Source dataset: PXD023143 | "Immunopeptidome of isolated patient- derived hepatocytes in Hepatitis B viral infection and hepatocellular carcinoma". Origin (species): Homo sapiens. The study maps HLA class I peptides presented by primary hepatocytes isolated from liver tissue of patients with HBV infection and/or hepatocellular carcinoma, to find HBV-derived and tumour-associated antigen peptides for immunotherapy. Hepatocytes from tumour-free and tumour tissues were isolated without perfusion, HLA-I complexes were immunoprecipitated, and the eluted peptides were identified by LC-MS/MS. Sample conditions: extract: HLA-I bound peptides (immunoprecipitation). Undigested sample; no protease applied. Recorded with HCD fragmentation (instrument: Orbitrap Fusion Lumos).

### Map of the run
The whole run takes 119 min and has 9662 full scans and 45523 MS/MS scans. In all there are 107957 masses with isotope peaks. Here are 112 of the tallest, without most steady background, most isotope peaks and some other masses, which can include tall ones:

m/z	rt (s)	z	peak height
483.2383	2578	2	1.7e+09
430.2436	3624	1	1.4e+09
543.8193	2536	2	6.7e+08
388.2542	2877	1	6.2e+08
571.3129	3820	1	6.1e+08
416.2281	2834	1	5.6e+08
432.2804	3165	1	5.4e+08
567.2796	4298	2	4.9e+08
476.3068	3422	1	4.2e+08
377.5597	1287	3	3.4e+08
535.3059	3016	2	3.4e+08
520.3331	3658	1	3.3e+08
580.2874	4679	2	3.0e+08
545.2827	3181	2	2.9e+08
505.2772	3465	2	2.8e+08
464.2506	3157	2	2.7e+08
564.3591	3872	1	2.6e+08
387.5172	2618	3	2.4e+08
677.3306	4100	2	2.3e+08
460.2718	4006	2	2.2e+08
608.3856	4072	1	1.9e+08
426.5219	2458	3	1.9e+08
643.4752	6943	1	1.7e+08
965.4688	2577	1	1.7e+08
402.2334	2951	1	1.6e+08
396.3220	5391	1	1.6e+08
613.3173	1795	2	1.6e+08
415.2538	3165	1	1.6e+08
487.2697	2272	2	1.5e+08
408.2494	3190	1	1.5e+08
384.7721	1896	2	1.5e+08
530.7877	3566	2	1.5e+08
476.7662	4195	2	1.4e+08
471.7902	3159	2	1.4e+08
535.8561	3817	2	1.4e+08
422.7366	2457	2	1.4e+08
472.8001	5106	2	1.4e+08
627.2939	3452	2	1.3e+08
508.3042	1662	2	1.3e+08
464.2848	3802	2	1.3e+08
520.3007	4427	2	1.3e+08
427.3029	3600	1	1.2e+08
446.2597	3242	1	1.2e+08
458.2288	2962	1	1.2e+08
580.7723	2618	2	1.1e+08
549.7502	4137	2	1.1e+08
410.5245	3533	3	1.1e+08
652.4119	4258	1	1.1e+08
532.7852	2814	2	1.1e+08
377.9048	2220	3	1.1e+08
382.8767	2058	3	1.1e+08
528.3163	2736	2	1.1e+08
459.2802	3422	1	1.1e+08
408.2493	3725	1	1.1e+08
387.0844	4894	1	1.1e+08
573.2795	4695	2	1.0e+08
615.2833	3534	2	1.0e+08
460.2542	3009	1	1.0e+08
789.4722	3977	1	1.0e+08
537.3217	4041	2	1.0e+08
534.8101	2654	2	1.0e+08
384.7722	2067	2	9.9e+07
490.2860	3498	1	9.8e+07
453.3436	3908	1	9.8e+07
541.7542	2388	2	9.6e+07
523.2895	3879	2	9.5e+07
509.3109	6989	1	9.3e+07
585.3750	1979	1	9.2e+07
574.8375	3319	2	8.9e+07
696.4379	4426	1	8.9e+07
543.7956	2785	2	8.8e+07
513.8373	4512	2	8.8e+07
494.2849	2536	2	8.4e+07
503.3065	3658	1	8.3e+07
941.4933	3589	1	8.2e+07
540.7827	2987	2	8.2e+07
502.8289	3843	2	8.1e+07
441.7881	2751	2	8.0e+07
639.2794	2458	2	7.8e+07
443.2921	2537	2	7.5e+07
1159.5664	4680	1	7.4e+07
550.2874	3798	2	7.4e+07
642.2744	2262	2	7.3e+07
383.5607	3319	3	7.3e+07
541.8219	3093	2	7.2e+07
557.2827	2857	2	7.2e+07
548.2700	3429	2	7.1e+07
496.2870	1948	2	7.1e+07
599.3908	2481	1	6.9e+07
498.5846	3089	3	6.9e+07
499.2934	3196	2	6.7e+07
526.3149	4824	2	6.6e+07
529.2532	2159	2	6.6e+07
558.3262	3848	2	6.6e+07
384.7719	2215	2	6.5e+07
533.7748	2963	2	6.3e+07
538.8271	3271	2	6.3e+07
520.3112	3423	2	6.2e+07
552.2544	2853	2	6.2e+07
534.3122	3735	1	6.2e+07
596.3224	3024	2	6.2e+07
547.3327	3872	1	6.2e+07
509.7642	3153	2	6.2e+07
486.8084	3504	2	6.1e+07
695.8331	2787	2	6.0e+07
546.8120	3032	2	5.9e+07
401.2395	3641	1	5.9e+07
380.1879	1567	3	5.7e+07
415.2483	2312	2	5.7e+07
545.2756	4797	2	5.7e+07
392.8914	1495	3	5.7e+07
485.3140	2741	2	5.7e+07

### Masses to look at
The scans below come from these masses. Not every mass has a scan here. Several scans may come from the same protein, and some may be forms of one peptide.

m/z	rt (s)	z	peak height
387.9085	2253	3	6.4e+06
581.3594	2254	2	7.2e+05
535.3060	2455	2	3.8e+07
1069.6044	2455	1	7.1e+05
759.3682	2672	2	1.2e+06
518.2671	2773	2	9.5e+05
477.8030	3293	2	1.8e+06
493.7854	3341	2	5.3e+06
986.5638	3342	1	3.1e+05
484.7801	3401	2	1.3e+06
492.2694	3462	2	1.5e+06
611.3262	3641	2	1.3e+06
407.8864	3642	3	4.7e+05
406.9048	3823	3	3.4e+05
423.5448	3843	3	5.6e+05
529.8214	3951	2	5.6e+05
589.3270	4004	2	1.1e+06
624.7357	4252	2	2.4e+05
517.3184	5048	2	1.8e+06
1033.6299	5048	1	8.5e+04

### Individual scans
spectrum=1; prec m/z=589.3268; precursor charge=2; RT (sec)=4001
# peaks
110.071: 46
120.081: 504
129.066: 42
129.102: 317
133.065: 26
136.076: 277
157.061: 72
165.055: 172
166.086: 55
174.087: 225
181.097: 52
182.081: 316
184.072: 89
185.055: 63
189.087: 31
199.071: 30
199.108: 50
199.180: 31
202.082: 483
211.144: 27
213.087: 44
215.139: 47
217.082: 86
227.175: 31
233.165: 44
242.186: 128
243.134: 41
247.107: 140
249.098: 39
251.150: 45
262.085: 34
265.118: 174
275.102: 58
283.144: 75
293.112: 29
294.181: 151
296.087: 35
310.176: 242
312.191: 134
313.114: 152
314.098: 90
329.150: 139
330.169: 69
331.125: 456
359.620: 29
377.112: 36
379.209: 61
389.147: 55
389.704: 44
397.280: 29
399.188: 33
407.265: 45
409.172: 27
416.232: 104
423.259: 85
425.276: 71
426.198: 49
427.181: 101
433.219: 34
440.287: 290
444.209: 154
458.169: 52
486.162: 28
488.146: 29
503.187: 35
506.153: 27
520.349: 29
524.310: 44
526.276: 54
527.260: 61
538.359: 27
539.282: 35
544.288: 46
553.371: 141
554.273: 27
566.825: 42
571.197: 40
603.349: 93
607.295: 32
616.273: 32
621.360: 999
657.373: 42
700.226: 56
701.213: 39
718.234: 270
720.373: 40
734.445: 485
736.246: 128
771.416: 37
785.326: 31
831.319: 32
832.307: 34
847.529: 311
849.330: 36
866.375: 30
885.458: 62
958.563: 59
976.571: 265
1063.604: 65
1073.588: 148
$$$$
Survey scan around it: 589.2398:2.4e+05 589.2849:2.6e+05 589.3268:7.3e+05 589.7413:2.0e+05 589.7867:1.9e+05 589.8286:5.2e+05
Ions assigned:
| m/z | ion |
|---|---|
| 182.081 | y1 |
| 310.176 | y2 |
| 423.259 | y3 |
| 524.310 | y4 |
| 621.360 | y5 |
| 734.445 | y6 |
| 847.529 | y7 |
| 976.571 | y8 |
| 1063.604 | y9 |
| 202.082 | b2 |
| 331.125 | b3 |
| 444.209 | b4 |
| 603.349 | y5-H2O |
| 958.563 | y8-H2O |
| 184.072 | b2-H2O |
| 185.055 | b2-NH3 |
| 313.114 | b3-H2O |
| 314.098 | b3-NH3 |
| 426.198 | b4-H2O |
| 427.181 | b4-NH3 |
| 539.282 | b5-H2O |
| 174.087 | a2 |
| 181.097 | int(PT-H2O) |
| 189.087 | int(SE-CO) |
| 199.071 | int(SE-H2O) |
| 199.108 | int(PT) |
| 199.180 | int(IL-CO) |
| 211.144 | int(LP) |
| 215.139 | int(TL) |
| 217.082 | int(SE) |
| 227.175 | int(IL) |
| 242.186 | int(LK) |
| 243.134 | int(EI) |
| 294.181 | int(LPT-H2O) |
| 312.191 | int(LPT) |
| 330.169 | int(SEI) |
| 425.276 | int(ILPT) |
| 440.287 | int(PTLK) |
| 136.076 | imm(Y) |
Sequence: NSEILPTLKY
Confidence in the match: near certain, 99%
Protein: Glutathione peroxidase 3 (GPX3, P22352)
Another precursor seems to contribute: EYNNIQHLF/2 at m/z 589.28, with y1 166.086, b2 293.112, y3 416.232, y4 544.288, y5 657.373, y6 771.416, y7 885.458

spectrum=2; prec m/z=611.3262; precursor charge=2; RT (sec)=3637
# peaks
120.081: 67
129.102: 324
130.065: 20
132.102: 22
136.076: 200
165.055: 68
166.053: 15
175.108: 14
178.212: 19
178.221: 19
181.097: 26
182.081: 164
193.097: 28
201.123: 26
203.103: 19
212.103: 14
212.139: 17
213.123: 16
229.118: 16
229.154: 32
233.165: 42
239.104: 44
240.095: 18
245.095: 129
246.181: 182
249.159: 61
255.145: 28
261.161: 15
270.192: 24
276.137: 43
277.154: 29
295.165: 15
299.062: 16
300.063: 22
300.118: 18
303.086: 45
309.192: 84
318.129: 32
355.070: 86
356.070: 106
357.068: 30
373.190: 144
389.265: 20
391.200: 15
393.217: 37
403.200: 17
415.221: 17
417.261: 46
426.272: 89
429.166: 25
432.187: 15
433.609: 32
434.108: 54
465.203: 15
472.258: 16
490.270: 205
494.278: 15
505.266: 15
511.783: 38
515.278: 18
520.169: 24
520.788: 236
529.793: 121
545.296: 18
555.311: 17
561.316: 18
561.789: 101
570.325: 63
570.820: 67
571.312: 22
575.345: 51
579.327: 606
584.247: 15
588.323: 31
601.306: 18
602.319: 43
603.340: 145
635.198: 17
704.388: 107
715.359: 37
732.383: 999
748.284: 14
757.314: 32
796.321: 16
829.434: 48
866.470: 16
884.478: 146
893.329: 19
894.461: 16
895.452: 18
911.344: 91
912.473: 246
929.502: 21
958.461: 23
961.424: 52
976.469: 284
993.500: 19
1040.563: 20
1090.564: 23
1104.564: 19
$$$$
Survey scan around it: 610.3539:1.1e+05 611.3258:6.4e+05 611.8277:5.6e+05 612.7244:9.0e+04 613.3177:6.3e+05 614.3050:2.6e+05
Ions assigned:
| m/z | ion |
|---|---|
| 246.181 | y2 |
| 393.217 | y3 |
| 490.270 | y4 |
| 403.200 | y6++ |
| 270.192 | b2 |
| 417.261 | b3 |
| 603.340 | b4 |
| 732.383 | b5 |
| 829.434 | b6 |
| 415.221 | b6++ |
| 976.469 | b7 |
| 1104.564 | b8 |
| 229.154 | y2-NH3 |
| 426.272 | y4-CH4SO |
| 472.258 | y4-H2O |
| 555.311 | y5-CH4SO |
| 601.306 | y5-H2O |
| 715.359 | b5-NH3 |
| 912.473 | b7-CH4SO |
| 958.461 | b7-H2O |
| 1040.563 | b8-CH4SO |
| 389.265 | a3 |
| 575.345 | a4 |
| 704.388 | a5 |
| 579.327 | precursor-CH4SO++ |
| 602.319 | precursor-H2O++ |
| 373.190 | int(PM[+15.9949]K) |
| 120.081 | imm(F) |
Sequence: RLFWEPM[+15.9949]KV
Confidence in the match: near certain, 99%
Protein: Glutathione peroxidase 3 (GPX3, P22352)

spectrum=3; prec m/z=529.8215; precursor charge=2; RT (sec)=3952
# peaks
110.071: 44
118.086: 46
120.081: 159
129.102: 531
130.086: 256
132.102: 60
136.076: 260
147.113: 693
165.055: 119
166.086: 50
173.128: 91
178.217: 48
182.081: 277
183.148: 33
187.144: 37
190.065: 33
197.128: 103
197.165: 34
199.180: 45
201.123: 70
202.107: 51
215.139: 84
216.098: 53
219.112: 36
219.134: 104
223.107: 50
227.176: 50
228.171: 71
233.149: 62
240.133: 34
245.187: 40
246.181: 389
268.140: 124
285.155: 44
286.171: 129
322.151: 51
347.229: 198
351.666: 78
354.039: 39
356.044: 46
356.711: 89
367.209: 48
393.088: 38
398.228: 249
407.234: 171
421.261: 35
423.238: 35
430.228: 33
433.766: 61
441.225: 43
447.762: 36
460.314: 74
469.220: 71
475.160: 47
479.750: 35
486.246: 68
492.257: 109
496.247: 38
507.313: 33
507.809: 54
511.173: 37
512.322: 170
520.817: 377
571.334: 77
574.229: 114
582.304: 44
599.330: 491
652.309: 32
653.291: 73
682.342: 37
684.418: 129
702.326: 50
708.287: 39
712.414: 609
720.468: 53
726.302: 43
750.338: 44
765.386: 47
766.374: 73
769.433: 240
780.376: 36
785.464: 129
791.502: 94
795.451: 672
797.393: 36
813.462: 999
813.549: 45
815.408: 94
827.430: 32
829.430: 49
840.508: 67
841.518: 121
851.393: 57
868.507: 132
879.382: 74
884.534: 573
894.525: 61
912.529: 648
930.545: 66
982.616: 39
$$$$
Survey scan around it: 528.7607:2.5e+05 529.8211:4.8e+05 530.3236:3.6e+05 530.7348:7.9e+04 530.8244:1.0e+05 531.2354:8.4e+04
Ions assigned:
| m/z | ion |
|---|---|
| 147.113 | y1 |
| 246.181 | y2 |
| 347.229 | y3 |
| 460.314 | y4 |
| 720.468 | y6 |
| 791.502 | y7 |
| 268.140 | b2 |
| 486.246 | b4 |
| 599.330 | b5 |
| 712.414 | b6 |
| 356.711 | b6++ |
| 813.462 | b7 |
| 407.234 | b7++ |
| 912.529 | b8 |
| 129.102 | y1-H2O |
| 130.086 | y1-NH3 |
| 228.171 | y2-H2O |
| 322.151 | b3-NH3 |
| 469.220 | b4-NH3 |
| 582.304 | b5-NH3 |
| 795.451 | b7-H2O |
| 398.228 | b7-H2O++ |
| 894.525 | b8-H2O |
| 447.762 | b8-H2O++ |
| 571.334 | a5 |
| 684.418 | a6 |
| 785.464 | a7 |
| 884.534 | a8 |
| 520.817 | precursor-H2O++ |
| 173.128 | int(TV-CO) |
| 187.144 | int(LT-CO) |
| 197.128 | int(LT-H2O) |
| 199.180 | int(IL-CO) |
| 201.123 | int(TV) |
| 215.139 | int(LT) |
| 219.112 | int(AF) |
| 227.176 | int(IL) |
| 120.081 | imm(F) |
Sequence: [-17.0265]-QRAFILTVK
Confidence in the match: near certain, 99%
Protein: Calcineurin-binding protein cabin-1 (CABIN1, Q9Y6J0)

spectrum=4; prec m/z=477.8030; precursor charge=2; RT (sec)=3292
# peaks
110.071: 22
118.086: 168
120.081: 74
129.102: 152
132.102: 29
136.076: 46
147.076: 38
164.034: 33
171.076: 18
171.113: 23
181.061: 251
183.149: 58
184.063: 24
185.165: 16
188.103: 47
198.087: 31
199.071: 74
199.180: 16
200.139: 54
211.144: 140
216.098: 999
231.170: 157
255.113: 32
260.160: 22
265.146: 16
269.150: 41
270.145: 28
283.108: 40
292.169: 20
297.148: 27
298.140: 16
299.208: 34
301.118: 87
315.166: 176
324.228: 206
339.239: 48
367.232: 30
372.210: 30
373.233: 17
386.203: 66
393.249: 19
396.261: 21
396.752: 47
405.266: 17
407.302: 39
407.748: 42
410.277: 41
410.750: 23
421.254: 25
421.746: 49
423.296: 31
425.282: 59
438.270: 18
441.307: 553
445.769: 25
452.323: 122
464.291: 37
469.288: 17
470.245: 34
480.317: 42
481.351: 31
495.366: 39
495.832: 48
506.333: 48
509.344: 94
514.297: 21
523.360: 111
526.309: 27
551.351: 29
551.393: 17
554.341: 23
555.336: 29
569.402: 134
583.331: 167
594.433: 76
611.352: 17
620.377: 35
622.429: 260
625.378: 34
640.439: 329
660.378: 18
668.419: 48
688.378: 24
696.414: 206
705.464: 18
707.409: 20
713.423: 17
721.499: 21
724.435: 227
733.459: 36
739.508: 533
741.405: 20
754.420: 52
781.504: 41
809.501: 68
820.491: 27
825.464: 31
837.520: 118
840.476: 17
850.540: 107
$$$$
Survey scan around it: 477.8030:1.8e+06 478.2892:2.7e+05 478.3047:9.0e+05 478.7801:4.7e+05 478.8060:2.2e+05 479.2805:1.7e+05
Ions assigned:
| m/z | ion |
|---|---|
| 118.086 | y1 |
| 231.170 | y2 |
| 441.307 | y4 |
| 569.402 | y5 |
| 640.439 | y6 |
| 739.508 | y7 |
| 216.098 | b2 |
| 315.166 | b3 |
| 386.203 | b4 |
| 514.297 | b5 |
| 611.352 | b6 |
| 724.435 | b7 |
| 837.520 | b8 |
| 423.296 | y4-H2O |
| 850.540 | y8-NH3 |
| 198.087 | b2-H2O |
| 199.071 | b2-NH3 |
| 298.140 | b3-NH3 |
| 707.409 | b7-NH3 |
| 820.491 | b8-NH3 |
| 410.750 | b8-NH3++ |
| 188.103 | a2 |
| 469.288 | precursor-NH3++ |
| 171.113 | int(VA) |
| 183.149 | int(PL-CO) |
| 200.139 | int(AK) |
| 211.144 | int(PL) |
| 299.208 | int(VAK) |
| 324.228 | int(PLL) |
| 339.239 | int(KPL) |
| 396.261 | int(VAKP) |
| 410.277 | int(AKPL) |
| 452.323 | int(KPLL) |
Sequence: SQVAKPLLV
Confidence in the match: near certain, 99%
Protein: Inter-alpha-trypsin inhibitor heavy chain H1 (ITIH1, P19827)

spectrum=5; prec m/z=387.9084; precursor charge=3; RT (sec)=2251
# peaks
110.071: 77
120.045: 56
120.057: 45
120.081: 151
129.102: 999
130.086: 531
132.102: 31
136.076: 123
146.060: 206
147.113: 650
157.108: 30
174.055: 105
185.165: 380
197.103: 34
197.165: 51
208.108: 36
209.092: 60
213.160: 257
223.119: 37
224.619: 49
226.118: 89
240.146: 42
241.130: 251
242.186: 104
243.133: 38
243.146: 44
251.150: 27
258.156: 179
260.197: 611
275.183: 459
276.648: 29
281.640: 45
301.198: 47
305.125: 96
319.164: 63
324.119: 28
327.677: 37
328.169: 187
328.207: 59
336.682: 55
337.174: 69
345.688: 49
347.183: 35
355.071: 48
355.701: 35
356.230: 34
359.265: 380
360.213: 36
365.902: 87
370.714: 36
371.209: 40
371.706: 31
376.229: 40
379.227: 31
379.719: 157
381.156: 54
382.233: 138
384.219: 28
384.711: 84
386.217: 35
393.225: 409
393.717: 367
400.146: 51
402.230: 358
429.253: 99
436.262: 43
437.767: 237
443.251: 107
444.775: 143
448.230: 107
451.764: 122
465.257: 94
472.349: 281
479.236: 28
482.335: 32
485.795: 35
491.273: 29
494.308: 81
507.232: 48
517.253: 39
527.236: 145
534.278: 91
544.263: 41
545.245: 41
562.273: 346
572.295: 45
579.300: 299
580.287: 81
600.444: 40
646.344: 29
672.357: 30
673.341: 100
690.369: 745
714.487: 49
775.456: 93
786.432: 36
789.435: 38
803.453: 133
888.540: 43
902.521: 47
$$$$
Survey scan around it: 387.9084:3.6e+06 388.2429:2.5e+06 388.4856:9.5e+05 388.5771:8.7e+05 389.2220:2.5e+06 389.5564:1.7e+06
Ions assigned:
| m/z | ion |
|---|---|
| 147.113 | y1 |
| 260.197 | y2 |
| 359.265 | y3 |
| 472.349 | y4 |
| 600.444 | y5 |
| 714.487 | y6 |
| 448.230 | b4 |
| 224.619 | b4++ |
| 562.273 | b5 |
| 281.640 | b5++ |
| 690.369 | b6 |
| 345.688 | b6++ |
| 803.453 | b7 |
| 402.230 | b7++ |
| 902.521 | b8 |
| 451.764 | b8++ |
| 129.102 | y1-H2O |
| 130.086 | y1-NH3 |
| 242.186 | y2-H2O |
| 544.263 | b5-H2O |
| 545.245 | b5-NH3 |
| 672.357 | b6-H2O |
| 673.341 | b6-NH3 |
| 336.682 | b6-H2O++ |
| 337.174 | b6-NH3++ |
| 786.432 | b7-NH3 |
| 393.225 | b7-H2O++ |
| 393.717 | b7-NH3++ |
| 443.251 | b8-NH3++ |
| 534.278 | a5 |
| 775.456 | a7 |
| 382.233 | precursor-NH3+++ |
| 185.165 | int(IV-CO) |
| 213.160 | int(IV) |
| 243.146 | int(NK) |
| 356.230 | int(NKI) |
| 120.081 | imm(F) |
Sequence: SFRGNKIVLK
Confidence in the match: near certain, 99%
Protein: Nuclear pore complex-interacting protein family member B4 (NPIPB4, C9JG80)

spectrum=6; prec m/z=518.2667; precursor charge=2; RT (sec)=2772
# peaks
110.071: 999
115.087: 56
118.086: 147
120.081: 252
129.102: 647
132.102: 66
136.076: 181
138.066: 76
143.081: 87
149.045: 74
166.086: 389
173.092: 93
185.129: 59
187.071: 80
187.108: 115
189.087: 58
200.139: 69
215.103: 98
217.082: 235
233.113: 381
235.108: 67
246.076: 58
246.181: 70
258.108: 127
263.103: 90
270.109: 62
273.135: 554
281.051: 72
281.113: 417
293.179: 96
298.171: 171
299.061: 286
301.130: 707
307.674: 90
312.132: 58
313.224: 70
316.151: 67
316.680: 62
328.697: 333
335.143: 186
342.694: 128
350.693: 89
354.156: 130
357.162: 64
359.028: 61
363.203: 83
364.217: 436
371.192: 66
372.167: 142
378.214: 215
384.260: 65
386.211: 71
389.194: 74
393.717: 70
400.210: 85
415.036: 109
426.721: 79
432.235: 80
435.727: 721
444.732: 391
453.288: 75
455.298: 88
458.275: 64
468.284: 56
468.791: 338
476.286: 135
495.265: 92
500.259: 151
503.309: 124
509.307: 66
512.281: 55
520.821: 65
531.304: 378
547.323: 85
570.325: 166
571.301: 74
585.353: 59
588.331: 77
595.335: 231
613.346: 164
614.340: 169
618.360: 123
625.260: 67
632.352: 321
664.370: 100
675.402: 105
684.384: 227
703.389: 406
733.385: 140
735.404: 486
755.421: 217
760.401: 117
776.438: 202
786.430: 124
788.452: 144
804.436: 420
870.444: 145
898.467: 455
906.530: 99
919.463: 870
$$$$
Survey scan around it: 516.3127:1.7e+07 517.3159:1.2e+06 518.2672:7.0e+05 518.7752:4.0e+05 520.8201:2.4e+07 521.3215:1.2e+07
Ions assigned:
| m/z | ion |
|---|---|
| 166.086 | y1 |
| 281.113 | y2 |
| 664.370 | y6 |
| 735.404 | y7 |
| 898.467 | y8 |
| 301.130 | b2 |
| 372.167 | b3 |
| 500.259 | b4 |
| 613.346 | b5 |
| 684.384 | b6 |
| 342.694 | b6++ |
| 755.421 | b7 |
| 378.214 | b7++ |
| 870.444 | b8 |
| 435.727 | b8++ |
| 263.103 | y2-H2O |
| 354.156 | b3-H2O |
| 595.335 | b5-H2O |
| 298.171 | b5-H2O++ |
| 426.721 | b8-H2O++ |
| 273.135 | a2 |
| 585.353 | a5 |
| 258.108 | int(AAD) |
| 313.224 | int(AKI) |
| 363.203 | int(YAK) |
| 371.192 | int(IAAD) |
| 384.260 | int(AKIA) |
| 476.286 | int(YAKI) |
| 110.071 | imm(H) |
| 120.081 | imm(F) |
| 136.076 | imm(Y) |
Sequence: HYAKIAADF
Confidence in the match: near certain, 99%
Protein: Heat shock protein 105 kDa (HSPH1, Q92598)

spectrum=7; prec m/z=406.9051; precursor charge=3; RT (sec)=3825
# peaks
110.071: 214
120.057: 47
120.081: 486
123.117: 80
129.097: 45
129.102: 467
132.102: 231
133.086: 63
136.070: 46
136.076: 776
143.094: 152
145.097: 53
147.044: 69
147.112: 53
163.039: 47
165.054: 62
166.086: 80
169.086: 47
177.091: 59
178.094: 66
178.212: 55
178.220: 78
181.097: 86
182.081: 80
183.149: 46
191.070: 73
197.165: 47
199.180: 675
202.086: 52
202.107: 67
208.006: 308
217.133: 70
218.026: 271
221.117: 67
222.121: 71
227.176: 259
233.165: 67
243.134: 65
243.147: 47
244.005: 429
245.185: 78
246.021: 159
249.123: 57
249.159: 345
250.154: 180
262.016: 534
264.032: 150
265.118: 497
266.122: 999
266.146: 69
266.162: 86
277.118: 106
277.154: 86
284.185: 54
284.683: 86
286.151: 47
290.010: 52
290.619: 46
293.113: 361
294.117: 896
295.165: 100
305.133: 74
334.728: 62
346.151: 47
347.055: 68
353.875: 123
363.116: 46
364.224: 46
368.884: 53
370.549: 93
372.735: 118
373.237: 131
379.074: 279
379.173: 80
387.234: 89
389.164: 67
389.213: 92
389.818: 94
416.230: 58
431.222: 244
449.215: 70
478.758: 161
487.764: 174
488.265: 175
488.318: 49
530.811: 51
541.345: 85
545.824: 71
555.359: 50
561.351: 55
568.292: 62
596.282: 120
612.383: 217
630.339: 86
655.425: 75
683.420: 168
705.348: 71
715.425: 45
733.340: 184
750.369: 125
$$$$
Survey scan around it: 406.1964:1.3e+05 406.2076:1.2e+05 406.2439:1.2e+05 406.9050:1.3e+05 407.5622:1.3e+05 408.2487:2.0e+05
Ions assigned:
| m/z | ion |
|---|---|
| 132.102 | y1 |
| 245.185 | y2 |
| 286.151 | b2 |
| 449.215 | b3 |
| 596.282 | b4 |
| 733.340 | b5 |
| 431.222 | b6++ |
| 487.764 | b7++ |
| 227.176 | y2-H2O |
| 478.758 | b7-H2O++ |
| 568.292 | a4 |
| 705.348 | a5 |
| 110.071 | imm(H) |
| 120.081 | imm(F) |
| 136.076 | imm(Y) |
| 488.265 | b7++ isotope |
Sequence: REYFHKLLI
Confidence in the match: near certain, 98%
Protein: WD repeat-containing protein 7 (WDR7, Q9Y4E6)

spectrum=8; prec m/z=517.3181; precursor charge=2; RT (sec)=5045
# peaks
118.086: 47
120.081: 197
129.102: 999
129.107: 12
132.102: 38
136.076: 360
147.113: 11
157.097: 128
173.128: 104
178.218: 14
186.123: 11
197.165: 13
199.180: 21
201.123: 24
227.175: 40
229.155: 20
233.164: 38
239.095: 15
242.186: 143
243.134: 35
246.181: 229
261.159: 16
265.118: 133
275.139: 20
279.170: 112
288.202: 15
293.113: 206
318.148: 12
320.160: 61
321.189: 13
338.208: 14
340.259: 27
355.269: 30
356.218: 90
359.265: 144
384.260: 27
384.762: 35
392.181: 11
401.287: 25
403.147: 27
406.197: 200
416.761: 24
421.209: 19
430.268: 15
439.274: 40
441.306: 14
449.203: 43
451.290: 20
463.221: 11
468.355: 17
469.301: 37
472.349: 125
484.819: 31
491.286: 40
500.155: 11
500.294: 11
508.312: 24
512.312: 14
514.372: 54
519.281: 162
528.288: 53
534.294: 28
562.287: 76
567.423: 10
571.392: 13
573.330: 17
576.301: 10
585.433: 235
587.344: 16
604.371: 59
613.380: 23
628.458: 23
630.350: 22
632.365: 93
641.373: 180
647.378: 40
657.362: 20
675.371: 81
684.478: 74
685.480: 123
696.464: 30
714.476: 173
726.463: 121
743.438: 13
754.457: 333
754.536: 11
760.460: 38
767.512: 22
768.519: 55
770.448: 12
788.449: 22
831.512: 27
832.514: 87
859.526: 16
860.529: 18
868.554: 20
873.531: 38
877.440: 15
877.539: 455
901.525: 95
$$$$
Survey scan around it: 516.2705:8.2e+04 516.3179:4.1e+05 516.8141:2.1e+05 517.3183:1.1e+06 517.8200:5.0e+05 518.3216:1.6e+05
Ions assigned:
| m/z | ion |
|---|---|
| 118.086 | y1 |
| 246.181 | y2 |
| 359.265 | y3 |
| 472.349 | y4 |
| 585.433 | y5 |
| 714.476 | y6 |
| 877.539 | y7 |
| 439.274 | y7++ |
| 157.097 | b2 |
| 320.160 | b3 |
| 449.203 | b4 |
| 562.287 | b5 |
| 675.371 | b6 |
| 788.449 | b7 |
| 229.155 | y2-NH3 |
| 696.464 | y6-H2O |
| 859.526 | y7-H2O |
| 430.268 | y7-H2O++ |
| 657.362 | b6-H2O |
| 770.448 | b7-H2O |
| 129.102 | a2 |
| 421.209 | a4 |
| 534.294 | a5 |
| 647.378 | a6 |
| 760.460 | a7 |
| 508.312 | precursor-H2O++ |
| 199.180 | int(LL-CO) |
| 227.175 | int(LL) |
| 242.186 | int(LK) |
| 243.134 | int(EL) |
| 265.118 | int(YE-CO) |
| 293.113 | int(YE) |
| 338.208 | int(ELL-H2O) |
| 340.259 | int(LLL) |
| 355.269 | int(LLK) |
| 356.218 | int(ELL) |
| 392.181 | int(VYE) |
| 406.197 | int(YEL) |
| 468.355 | int(LLLK) |
| 469.301 | int(ELLL) |
| 519.281 | int(YELL) |
| 136.076 | imm(Y) |
Sequence: GVYELLLKV
Confidence in the match: near certain, 99%
Protein: Inter-alpha-trypsin inhibitor heavy chain H4 (ITIH4, Q14624)

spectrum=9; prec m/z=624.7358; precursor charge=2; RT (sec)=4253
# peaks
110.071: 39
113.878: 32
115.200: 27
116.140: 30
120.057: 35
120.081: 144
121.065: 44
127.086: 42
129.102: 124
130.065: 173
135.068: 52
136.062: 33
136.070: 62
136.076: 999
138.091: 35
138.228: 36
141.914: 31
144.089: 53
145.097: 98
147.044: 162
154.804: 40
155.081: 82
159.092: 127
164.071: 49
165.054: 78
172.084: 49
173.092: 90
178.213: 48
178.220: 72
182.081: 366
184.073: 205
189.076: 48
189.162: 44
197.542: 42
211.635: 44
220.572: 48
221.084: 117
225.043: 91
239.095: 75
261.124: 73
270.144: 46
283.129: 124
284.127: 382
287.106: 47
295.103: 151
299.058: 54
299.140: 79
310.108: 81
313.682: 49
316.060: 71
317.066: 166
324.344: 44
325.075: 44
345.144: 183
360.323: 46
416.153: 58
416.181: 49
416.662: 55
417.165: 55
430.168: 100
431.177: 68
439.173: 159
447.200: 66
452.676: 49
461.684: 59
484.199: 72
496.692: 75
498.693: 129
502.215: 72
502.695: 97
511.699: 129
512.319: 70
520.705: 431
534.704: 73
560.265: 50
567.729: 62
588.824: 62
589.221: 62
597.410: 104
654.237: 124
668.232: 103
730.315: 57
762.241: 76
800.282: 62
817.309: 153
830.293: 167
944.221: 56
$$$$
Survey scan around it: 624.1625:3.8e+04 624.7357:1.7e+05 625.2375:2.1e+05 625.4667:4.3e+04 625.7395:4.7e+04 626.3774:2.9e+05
Ions assigned: no ion series assigned
Sequence: not identified

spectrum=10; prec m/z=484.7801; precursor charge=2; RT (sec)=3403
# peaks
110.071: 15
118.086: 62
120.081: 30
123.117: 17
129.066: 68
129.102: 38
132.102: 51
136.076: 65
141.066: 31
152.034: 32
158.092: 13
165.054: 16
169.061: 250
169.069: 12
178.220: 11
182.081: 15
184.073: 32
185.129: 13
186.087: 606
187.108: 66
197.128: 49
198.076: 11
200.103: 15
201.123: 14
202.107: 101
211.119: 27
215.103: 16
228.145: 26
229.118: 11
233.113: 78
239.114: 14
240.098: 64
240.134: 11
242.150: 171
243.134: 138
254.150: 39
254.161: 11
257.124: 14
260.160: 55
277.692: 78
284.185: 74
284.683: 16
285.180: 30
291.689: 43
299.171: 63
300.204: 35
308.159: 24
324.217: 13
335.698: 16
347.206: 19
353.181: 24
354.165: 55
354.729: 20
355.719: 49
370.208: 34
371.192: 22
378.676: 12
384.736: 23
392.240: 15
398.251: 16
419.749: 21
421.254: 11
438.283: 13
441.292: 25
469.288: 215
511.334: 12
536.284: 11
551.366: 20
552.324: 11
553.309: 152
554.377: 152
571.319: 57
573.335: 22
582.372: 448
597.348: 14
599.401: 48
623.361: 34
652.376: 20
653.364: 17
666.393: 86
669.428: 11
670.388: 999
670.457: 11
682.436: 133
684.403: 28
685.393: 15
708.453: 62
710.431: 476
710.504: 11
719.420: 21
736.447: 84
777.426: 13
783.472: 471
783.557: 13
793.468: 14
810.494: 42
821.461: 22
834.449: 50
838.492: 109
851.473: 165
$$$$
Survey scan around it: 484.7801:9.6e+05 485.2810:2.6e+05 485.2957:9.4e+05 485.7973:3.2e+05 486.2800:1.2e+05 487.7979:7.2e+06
Ions assigned:
| m/z | ion |
|---|---|
| 118.086 | y1 |
| 233.113 | y2 |
| 573.335 | y5 |
| 670.388 | y6 |
| 335.698 | y6++ |
| 783.472 | y7 |
| 392.240 | y7++ |
| 186.087 | b2 |
| 299.171 | b3 |
| 552.324 | b5 |
| 623.361 | b6 |
| 736.447 | b7 |
| 851.473 | b8 |
| 215.103 | y2-H2O |
| 652.376 | y6-H2O |
| 653.364 | y6-NH3 |
| 169.061 | b2-NH3 |
| 719.420 | b7-NH3 |
| 834.449 | b8-NH3 |
| 158.092 | a2 |
| 708.453 | a7 |
| 185.129 | int(AL) |
| 201.123 | int(LD-CO) |
| 228.145 | int(RA) |
| 229.118 | int(LD) |
| 242.150 | int(QL) |
| 254.161 | int(PR) |
| 438.283 | int(LPRA) |
| 553.309 | int(PRALD) |
Sequence: GQLPRALDV
Confidence in the match: near certain, 99%
Protein: Period circadian protein homolog 1 (PER1, O15534)

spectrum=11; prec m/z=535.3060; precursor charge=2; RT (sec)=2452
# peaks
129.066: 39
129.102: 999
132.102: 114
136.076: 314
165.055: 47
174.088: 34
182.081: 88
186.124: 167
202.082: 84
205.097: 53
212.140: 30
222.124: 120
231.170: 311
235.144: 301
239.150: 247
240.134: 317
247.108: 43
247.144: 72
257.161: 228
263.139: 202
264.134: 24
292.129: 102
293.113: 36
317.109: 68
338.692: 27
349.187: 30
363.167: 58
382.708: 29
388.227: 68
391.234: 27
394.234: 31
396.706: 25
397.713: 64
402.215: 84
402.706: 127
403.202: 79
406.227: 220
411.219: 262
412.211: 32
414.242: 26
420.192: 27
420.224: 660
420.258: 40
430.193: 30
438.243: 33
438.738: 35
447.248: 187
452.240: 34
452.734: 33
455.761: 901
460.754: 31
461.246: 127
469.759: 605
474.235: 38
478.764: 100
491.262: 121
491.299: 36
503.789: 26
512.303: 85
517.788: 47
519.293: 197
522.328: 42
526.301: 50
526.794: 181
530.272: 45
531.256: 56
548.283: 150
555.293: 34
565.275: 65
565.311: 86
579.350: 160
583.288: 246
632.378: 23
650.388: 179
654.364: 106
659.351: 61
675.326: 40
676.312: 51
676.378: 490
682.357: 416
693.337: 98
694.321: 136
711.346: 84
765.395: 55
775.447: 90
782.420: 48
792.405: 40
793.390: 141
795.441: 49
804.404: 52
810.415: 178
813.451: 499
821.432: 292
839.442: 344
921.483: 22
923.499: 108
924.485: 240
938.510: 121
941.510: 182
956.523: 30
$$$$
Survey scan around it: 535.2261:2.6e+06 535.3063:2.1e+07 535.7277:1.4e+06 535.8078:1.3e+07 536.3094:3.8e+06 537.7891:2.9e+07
Ions assigned:
| m/z | ion |
|---|---|
| 132.102 | y1 |
| 231.170 | y2 |
| 394.234 | y3 |
| 522.328 | y4 |
| 579.350 | y5 |
| 650.388 | y6 |
| 813.451 | y7 |
| 941.510 | y8 |
| 257.161 | b2 |
| 420.224 | b3 |
| 491.262 | b4 |
| 548.283 | b5 |
| 676.378 | b6 |
| 338.692 | b6++ |
| 839.442 | b7 |
| 938.510 | b8 |
| 469.759 | b8++ |
| 924.485 | y8-NH3 |
| 239.150 | b2-H2O |
| 240.134 | b2-NH3 |
| 402.215 | b3-H2O |
| 403.202 | b3-NH3 |
| 474.235 | b4-NH3 |
| 530.272 | b5-H2O |
| 531.256 | b5-NH3 |
| 659.351 | b6-NH3 |
| 821.432 | b7-H2O |
| 411.219 | b7-H2O++ |
| 921.483 | b8-NH3 |
| 460.754 | b8-H2O++ |
| 461.246 | b8-NH3++ |
| 526.301 | precursor-H2O++ |
| 526.794 | precursor-NH3++ |
| 129.066 | int(AG) |
| 186.124 | int(GK) |
| 235.144 | int(YV-CO) |
| 263.139 | int(YV) |
| 264.134 | int(QY-CO) |
| 292.129 | int(QY) |
| 349.187 | int(GKY) |
| 363.167 | int(QYA) |
| 391.234 | int(KYV) |
| 136.076 | imm(Y) |
Sequence: KQYAGKYVL
Confidence in the match: near certain, 99%
Protein: Glutathione peroxidase 3 (GPX3, P22352)

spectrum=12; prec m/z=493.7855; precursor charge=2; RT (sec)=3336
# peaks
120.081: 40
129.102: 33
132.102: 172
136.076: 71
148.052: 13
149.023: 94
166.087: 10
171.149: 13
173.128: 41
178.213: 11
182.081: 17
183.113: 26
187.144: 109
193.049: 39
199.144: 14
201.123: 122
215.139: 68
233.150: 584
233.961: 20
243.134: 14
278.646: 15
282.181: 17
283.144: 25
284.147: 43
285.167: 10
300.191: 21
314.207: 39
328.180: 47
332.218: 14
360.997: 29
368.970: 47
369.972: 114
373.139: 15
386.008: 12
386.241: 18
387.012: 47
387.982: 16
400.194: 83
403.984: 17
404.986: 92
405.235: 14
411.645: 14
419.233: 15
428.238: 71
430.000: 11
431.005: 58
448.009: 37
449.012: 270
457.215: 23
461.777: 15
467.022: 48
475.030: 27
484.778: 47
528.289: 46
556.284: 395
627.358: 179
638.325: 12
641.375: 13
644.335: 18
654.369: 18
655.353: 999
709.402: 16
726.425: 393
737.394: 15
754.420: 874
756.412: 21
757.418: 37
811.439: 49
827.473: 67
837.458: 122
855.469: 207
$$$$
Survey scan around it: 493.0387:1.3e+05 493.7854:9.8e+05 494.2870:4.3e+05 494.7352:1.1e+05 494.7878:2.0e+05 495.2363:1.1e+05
Ions assigned:
| m/z | ion |
|---|---|
| 132.102 | y1 |
| 233.150 | y2 |
| 332.218 | y3 |
| 285.167 | b2 |
| 400.194 | b3 |
| 457.215 | b4 |
| 556.284 | b5 |
| 278.646 | b5++ |
| 655.353 | b6 |
| 328.180 | b6++ |
| 754.420 | b7 |
| 855.469 | b8 |
| 428.238 | b8++ |
| 215.139 | y2-H2O |
| 314.207 | y3-H2O |
| 638.325 | b6-NH3 |
| 737.394 | b7-NH3 |
| 837.458 | b8-H2O |
| 419.233 | b8-H2O++ |
| 528.289 | a5 |
| 627.358 | a6 |
| 726.425 | a7 |
| 827.473 | a8 |
| 484.778 | precursor-H2O++ |
| 171.149 | int(VV-CO) |
| 173.128 | int(VT-CO) |
| 183.113 | int(VT-H2O) |
| 199.144 | int(VV) |
| 201.123 | int(VT) |
| 282.181 | int(VVT-H2O) |
| 300.191 | int(VVT) |
Sequence: RQDGVVVTI
Confidence in the match: near certain, 99%
Protein: Inter-alpha-trypsin inhibitor heavy chain H1 (ITIH1, P19827)

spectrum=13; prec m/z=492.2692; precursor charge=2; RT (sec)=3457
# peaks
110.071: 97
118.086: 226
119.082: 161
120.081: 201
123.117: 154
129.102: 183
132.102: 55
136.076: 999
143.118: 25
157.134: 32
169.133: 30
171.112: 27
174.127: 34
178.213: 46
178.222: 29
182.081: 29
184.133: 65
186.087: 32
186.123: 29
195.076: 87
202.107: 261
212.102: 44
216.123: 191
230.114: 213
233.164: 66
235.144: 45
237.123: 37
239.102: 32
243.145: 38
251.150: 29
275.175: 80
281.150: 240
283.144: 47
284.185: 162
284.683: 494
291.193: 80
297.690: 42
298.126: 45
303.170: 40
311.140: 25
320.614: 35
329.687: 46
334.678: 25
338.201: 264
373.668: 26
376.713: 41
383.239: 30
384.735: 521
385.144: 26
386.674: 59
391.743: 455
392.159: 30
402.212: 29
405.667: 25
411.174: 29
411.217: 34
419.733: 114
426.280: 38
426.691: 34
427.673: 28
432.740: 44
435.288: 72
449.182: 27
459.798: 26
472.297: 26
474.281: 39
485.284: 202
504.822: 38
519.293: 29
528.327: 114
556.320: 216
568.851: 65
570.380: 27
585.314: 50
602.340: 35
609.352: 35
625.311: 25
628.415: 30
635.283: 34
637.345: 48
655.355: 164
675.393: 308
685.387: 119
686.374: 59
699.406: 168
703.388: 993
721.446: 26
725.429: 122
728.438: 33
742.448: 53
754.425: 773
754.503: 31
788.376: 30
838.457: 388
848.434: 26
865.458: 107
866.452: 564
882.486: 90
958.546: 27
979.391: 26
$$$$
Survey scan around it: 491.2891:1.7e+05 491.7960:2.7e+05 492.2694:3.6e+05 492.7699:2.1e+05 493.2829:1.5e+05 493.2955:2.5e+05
Ions assigned:
| m/z | ion |
|---|---|
| 118.086 | y1 |
| 281.150 | y2 |
| 655.355 | y5 |
| 754.425 | y6 |
| 882.486 | y7 |
| 230.114 | b2 |
| 485.284 | b4 |
| 243.145 | b4++ |
| 556.320 | b5 |
| 703.388 | b6 |
| 866.452 | b7 |
| 865.458 | y7-NH3 |
| 212.102 | b2-H2O |
| 848.434 | b7-H2O |
| 528.327 | a5 |
| 675.393 | a6 |
| 838.457 | a7 |
| 283.144 | int(FY-CO) |
| 311.140 | int(FY) |
| 474.281 | int(VRAF) |
| 120.081 | imm(F) |
| 136.076 | imm(Y) |
Sequence: TQVRAFYV
Confidence in the match: near certain, 99%
Protein: Catalase (CAT, P04040)

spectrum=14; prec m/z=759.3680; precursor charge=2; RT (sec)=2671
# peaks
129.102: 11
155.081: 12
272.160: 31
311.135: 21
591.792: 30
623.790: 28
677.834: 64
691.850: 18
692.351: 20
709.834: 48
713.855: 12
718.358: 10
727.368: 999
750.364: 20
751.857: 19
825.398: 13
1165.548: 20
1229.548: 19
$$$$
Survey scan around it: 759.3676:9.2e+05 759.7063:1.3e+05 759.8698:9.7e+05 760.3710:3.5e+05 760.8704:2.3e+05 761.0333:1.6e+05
Ions assigned:
| m/z | ion |
|---|---|
| 272.160 | y3 |
| 311.135 | b4 |
| 623.790 | b12++ |
| 1229.548 | b12-NH3 |
| 155.081 | a2 |
| 727.368 | precursor-CH4SO++ |
| 750.364 | precursor-H2O++ |
Sequence: [-17.0265]-QAGAAGSRM[+15.9949]NFRPGV
Confidence in the match: toss-up, 60%
Protein: Inter-alpha-trypsin inhibitor heavy chain H4 (ITIH4, Q14624), if the peptide is right

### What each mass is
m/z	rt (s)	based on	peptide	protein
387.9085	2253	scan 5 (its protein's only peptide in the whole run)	SFRGNKIVLK	NPIPB4 (rests on one peptide)
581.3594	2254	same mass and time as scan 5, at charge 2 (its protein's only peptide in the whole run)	SFRGNKIVLK	NPIPB4 (rests on one peptide)
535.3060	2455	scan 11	KQYAGKYVL	GPX3
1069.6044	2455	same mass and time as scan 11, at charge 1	KQYAGKYVL	GPX3
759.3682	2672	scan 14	[-17.0265]-QAGAAGSRM[+15.9949]NFRPGV (uncertain)	ITIH4, if the peptide is right
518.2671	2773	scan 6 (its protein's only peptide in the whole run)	HYAKIAADF	HSPH1 (rests on one peptide)
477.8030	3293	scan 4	SQVAKPLLV	ITIH1
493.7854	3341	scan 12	RQDGVVVTI	ITIH1
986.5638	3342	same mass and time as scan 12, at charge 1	RQDGVVVTI	ITIH1
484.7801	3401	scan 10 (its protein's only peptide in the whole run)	GQLPRALDV	PER1 (rests on one peptide)
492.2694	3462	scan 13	TQVRAFYV	CAT
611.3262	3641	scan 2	RLFWEPM[+15.9949]KV	GPX3
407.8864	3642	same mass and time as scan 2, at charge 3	RLFWEPM[+15.9949]KV	GPX3
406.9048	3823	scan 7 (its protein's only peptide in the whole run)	REYFHKLLI	WDR7 (rests on one peptide)
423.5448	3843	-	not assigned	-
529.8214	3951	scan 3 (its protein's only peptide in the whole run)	[-17.0265]-QRAFILTVK	CABIN1 (rests on one peptide)
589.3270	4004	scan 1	NSEILPTLKY	GPX3
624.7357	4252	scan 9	not assigned	-
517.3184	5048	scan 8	GVYELLLKV	ITIH4
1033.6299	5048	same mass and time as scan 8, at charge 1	GVYELLLKV	ITIH4

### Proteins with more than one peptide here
- Scans 1, 2 and 11: 3 peptides of Glutathione peroxidase 3 (GPX3, P22352). These scans cover residues 57-65, 112-121 and 168-176 of its 226 residues.
- Scans 4 and 12: 2 peptides of Inter-alpha-trypsin inhibitor heavy chain H1 (ITIH1, P19827). These scans cover residues 473-481 and 771-779 of its 911 residues.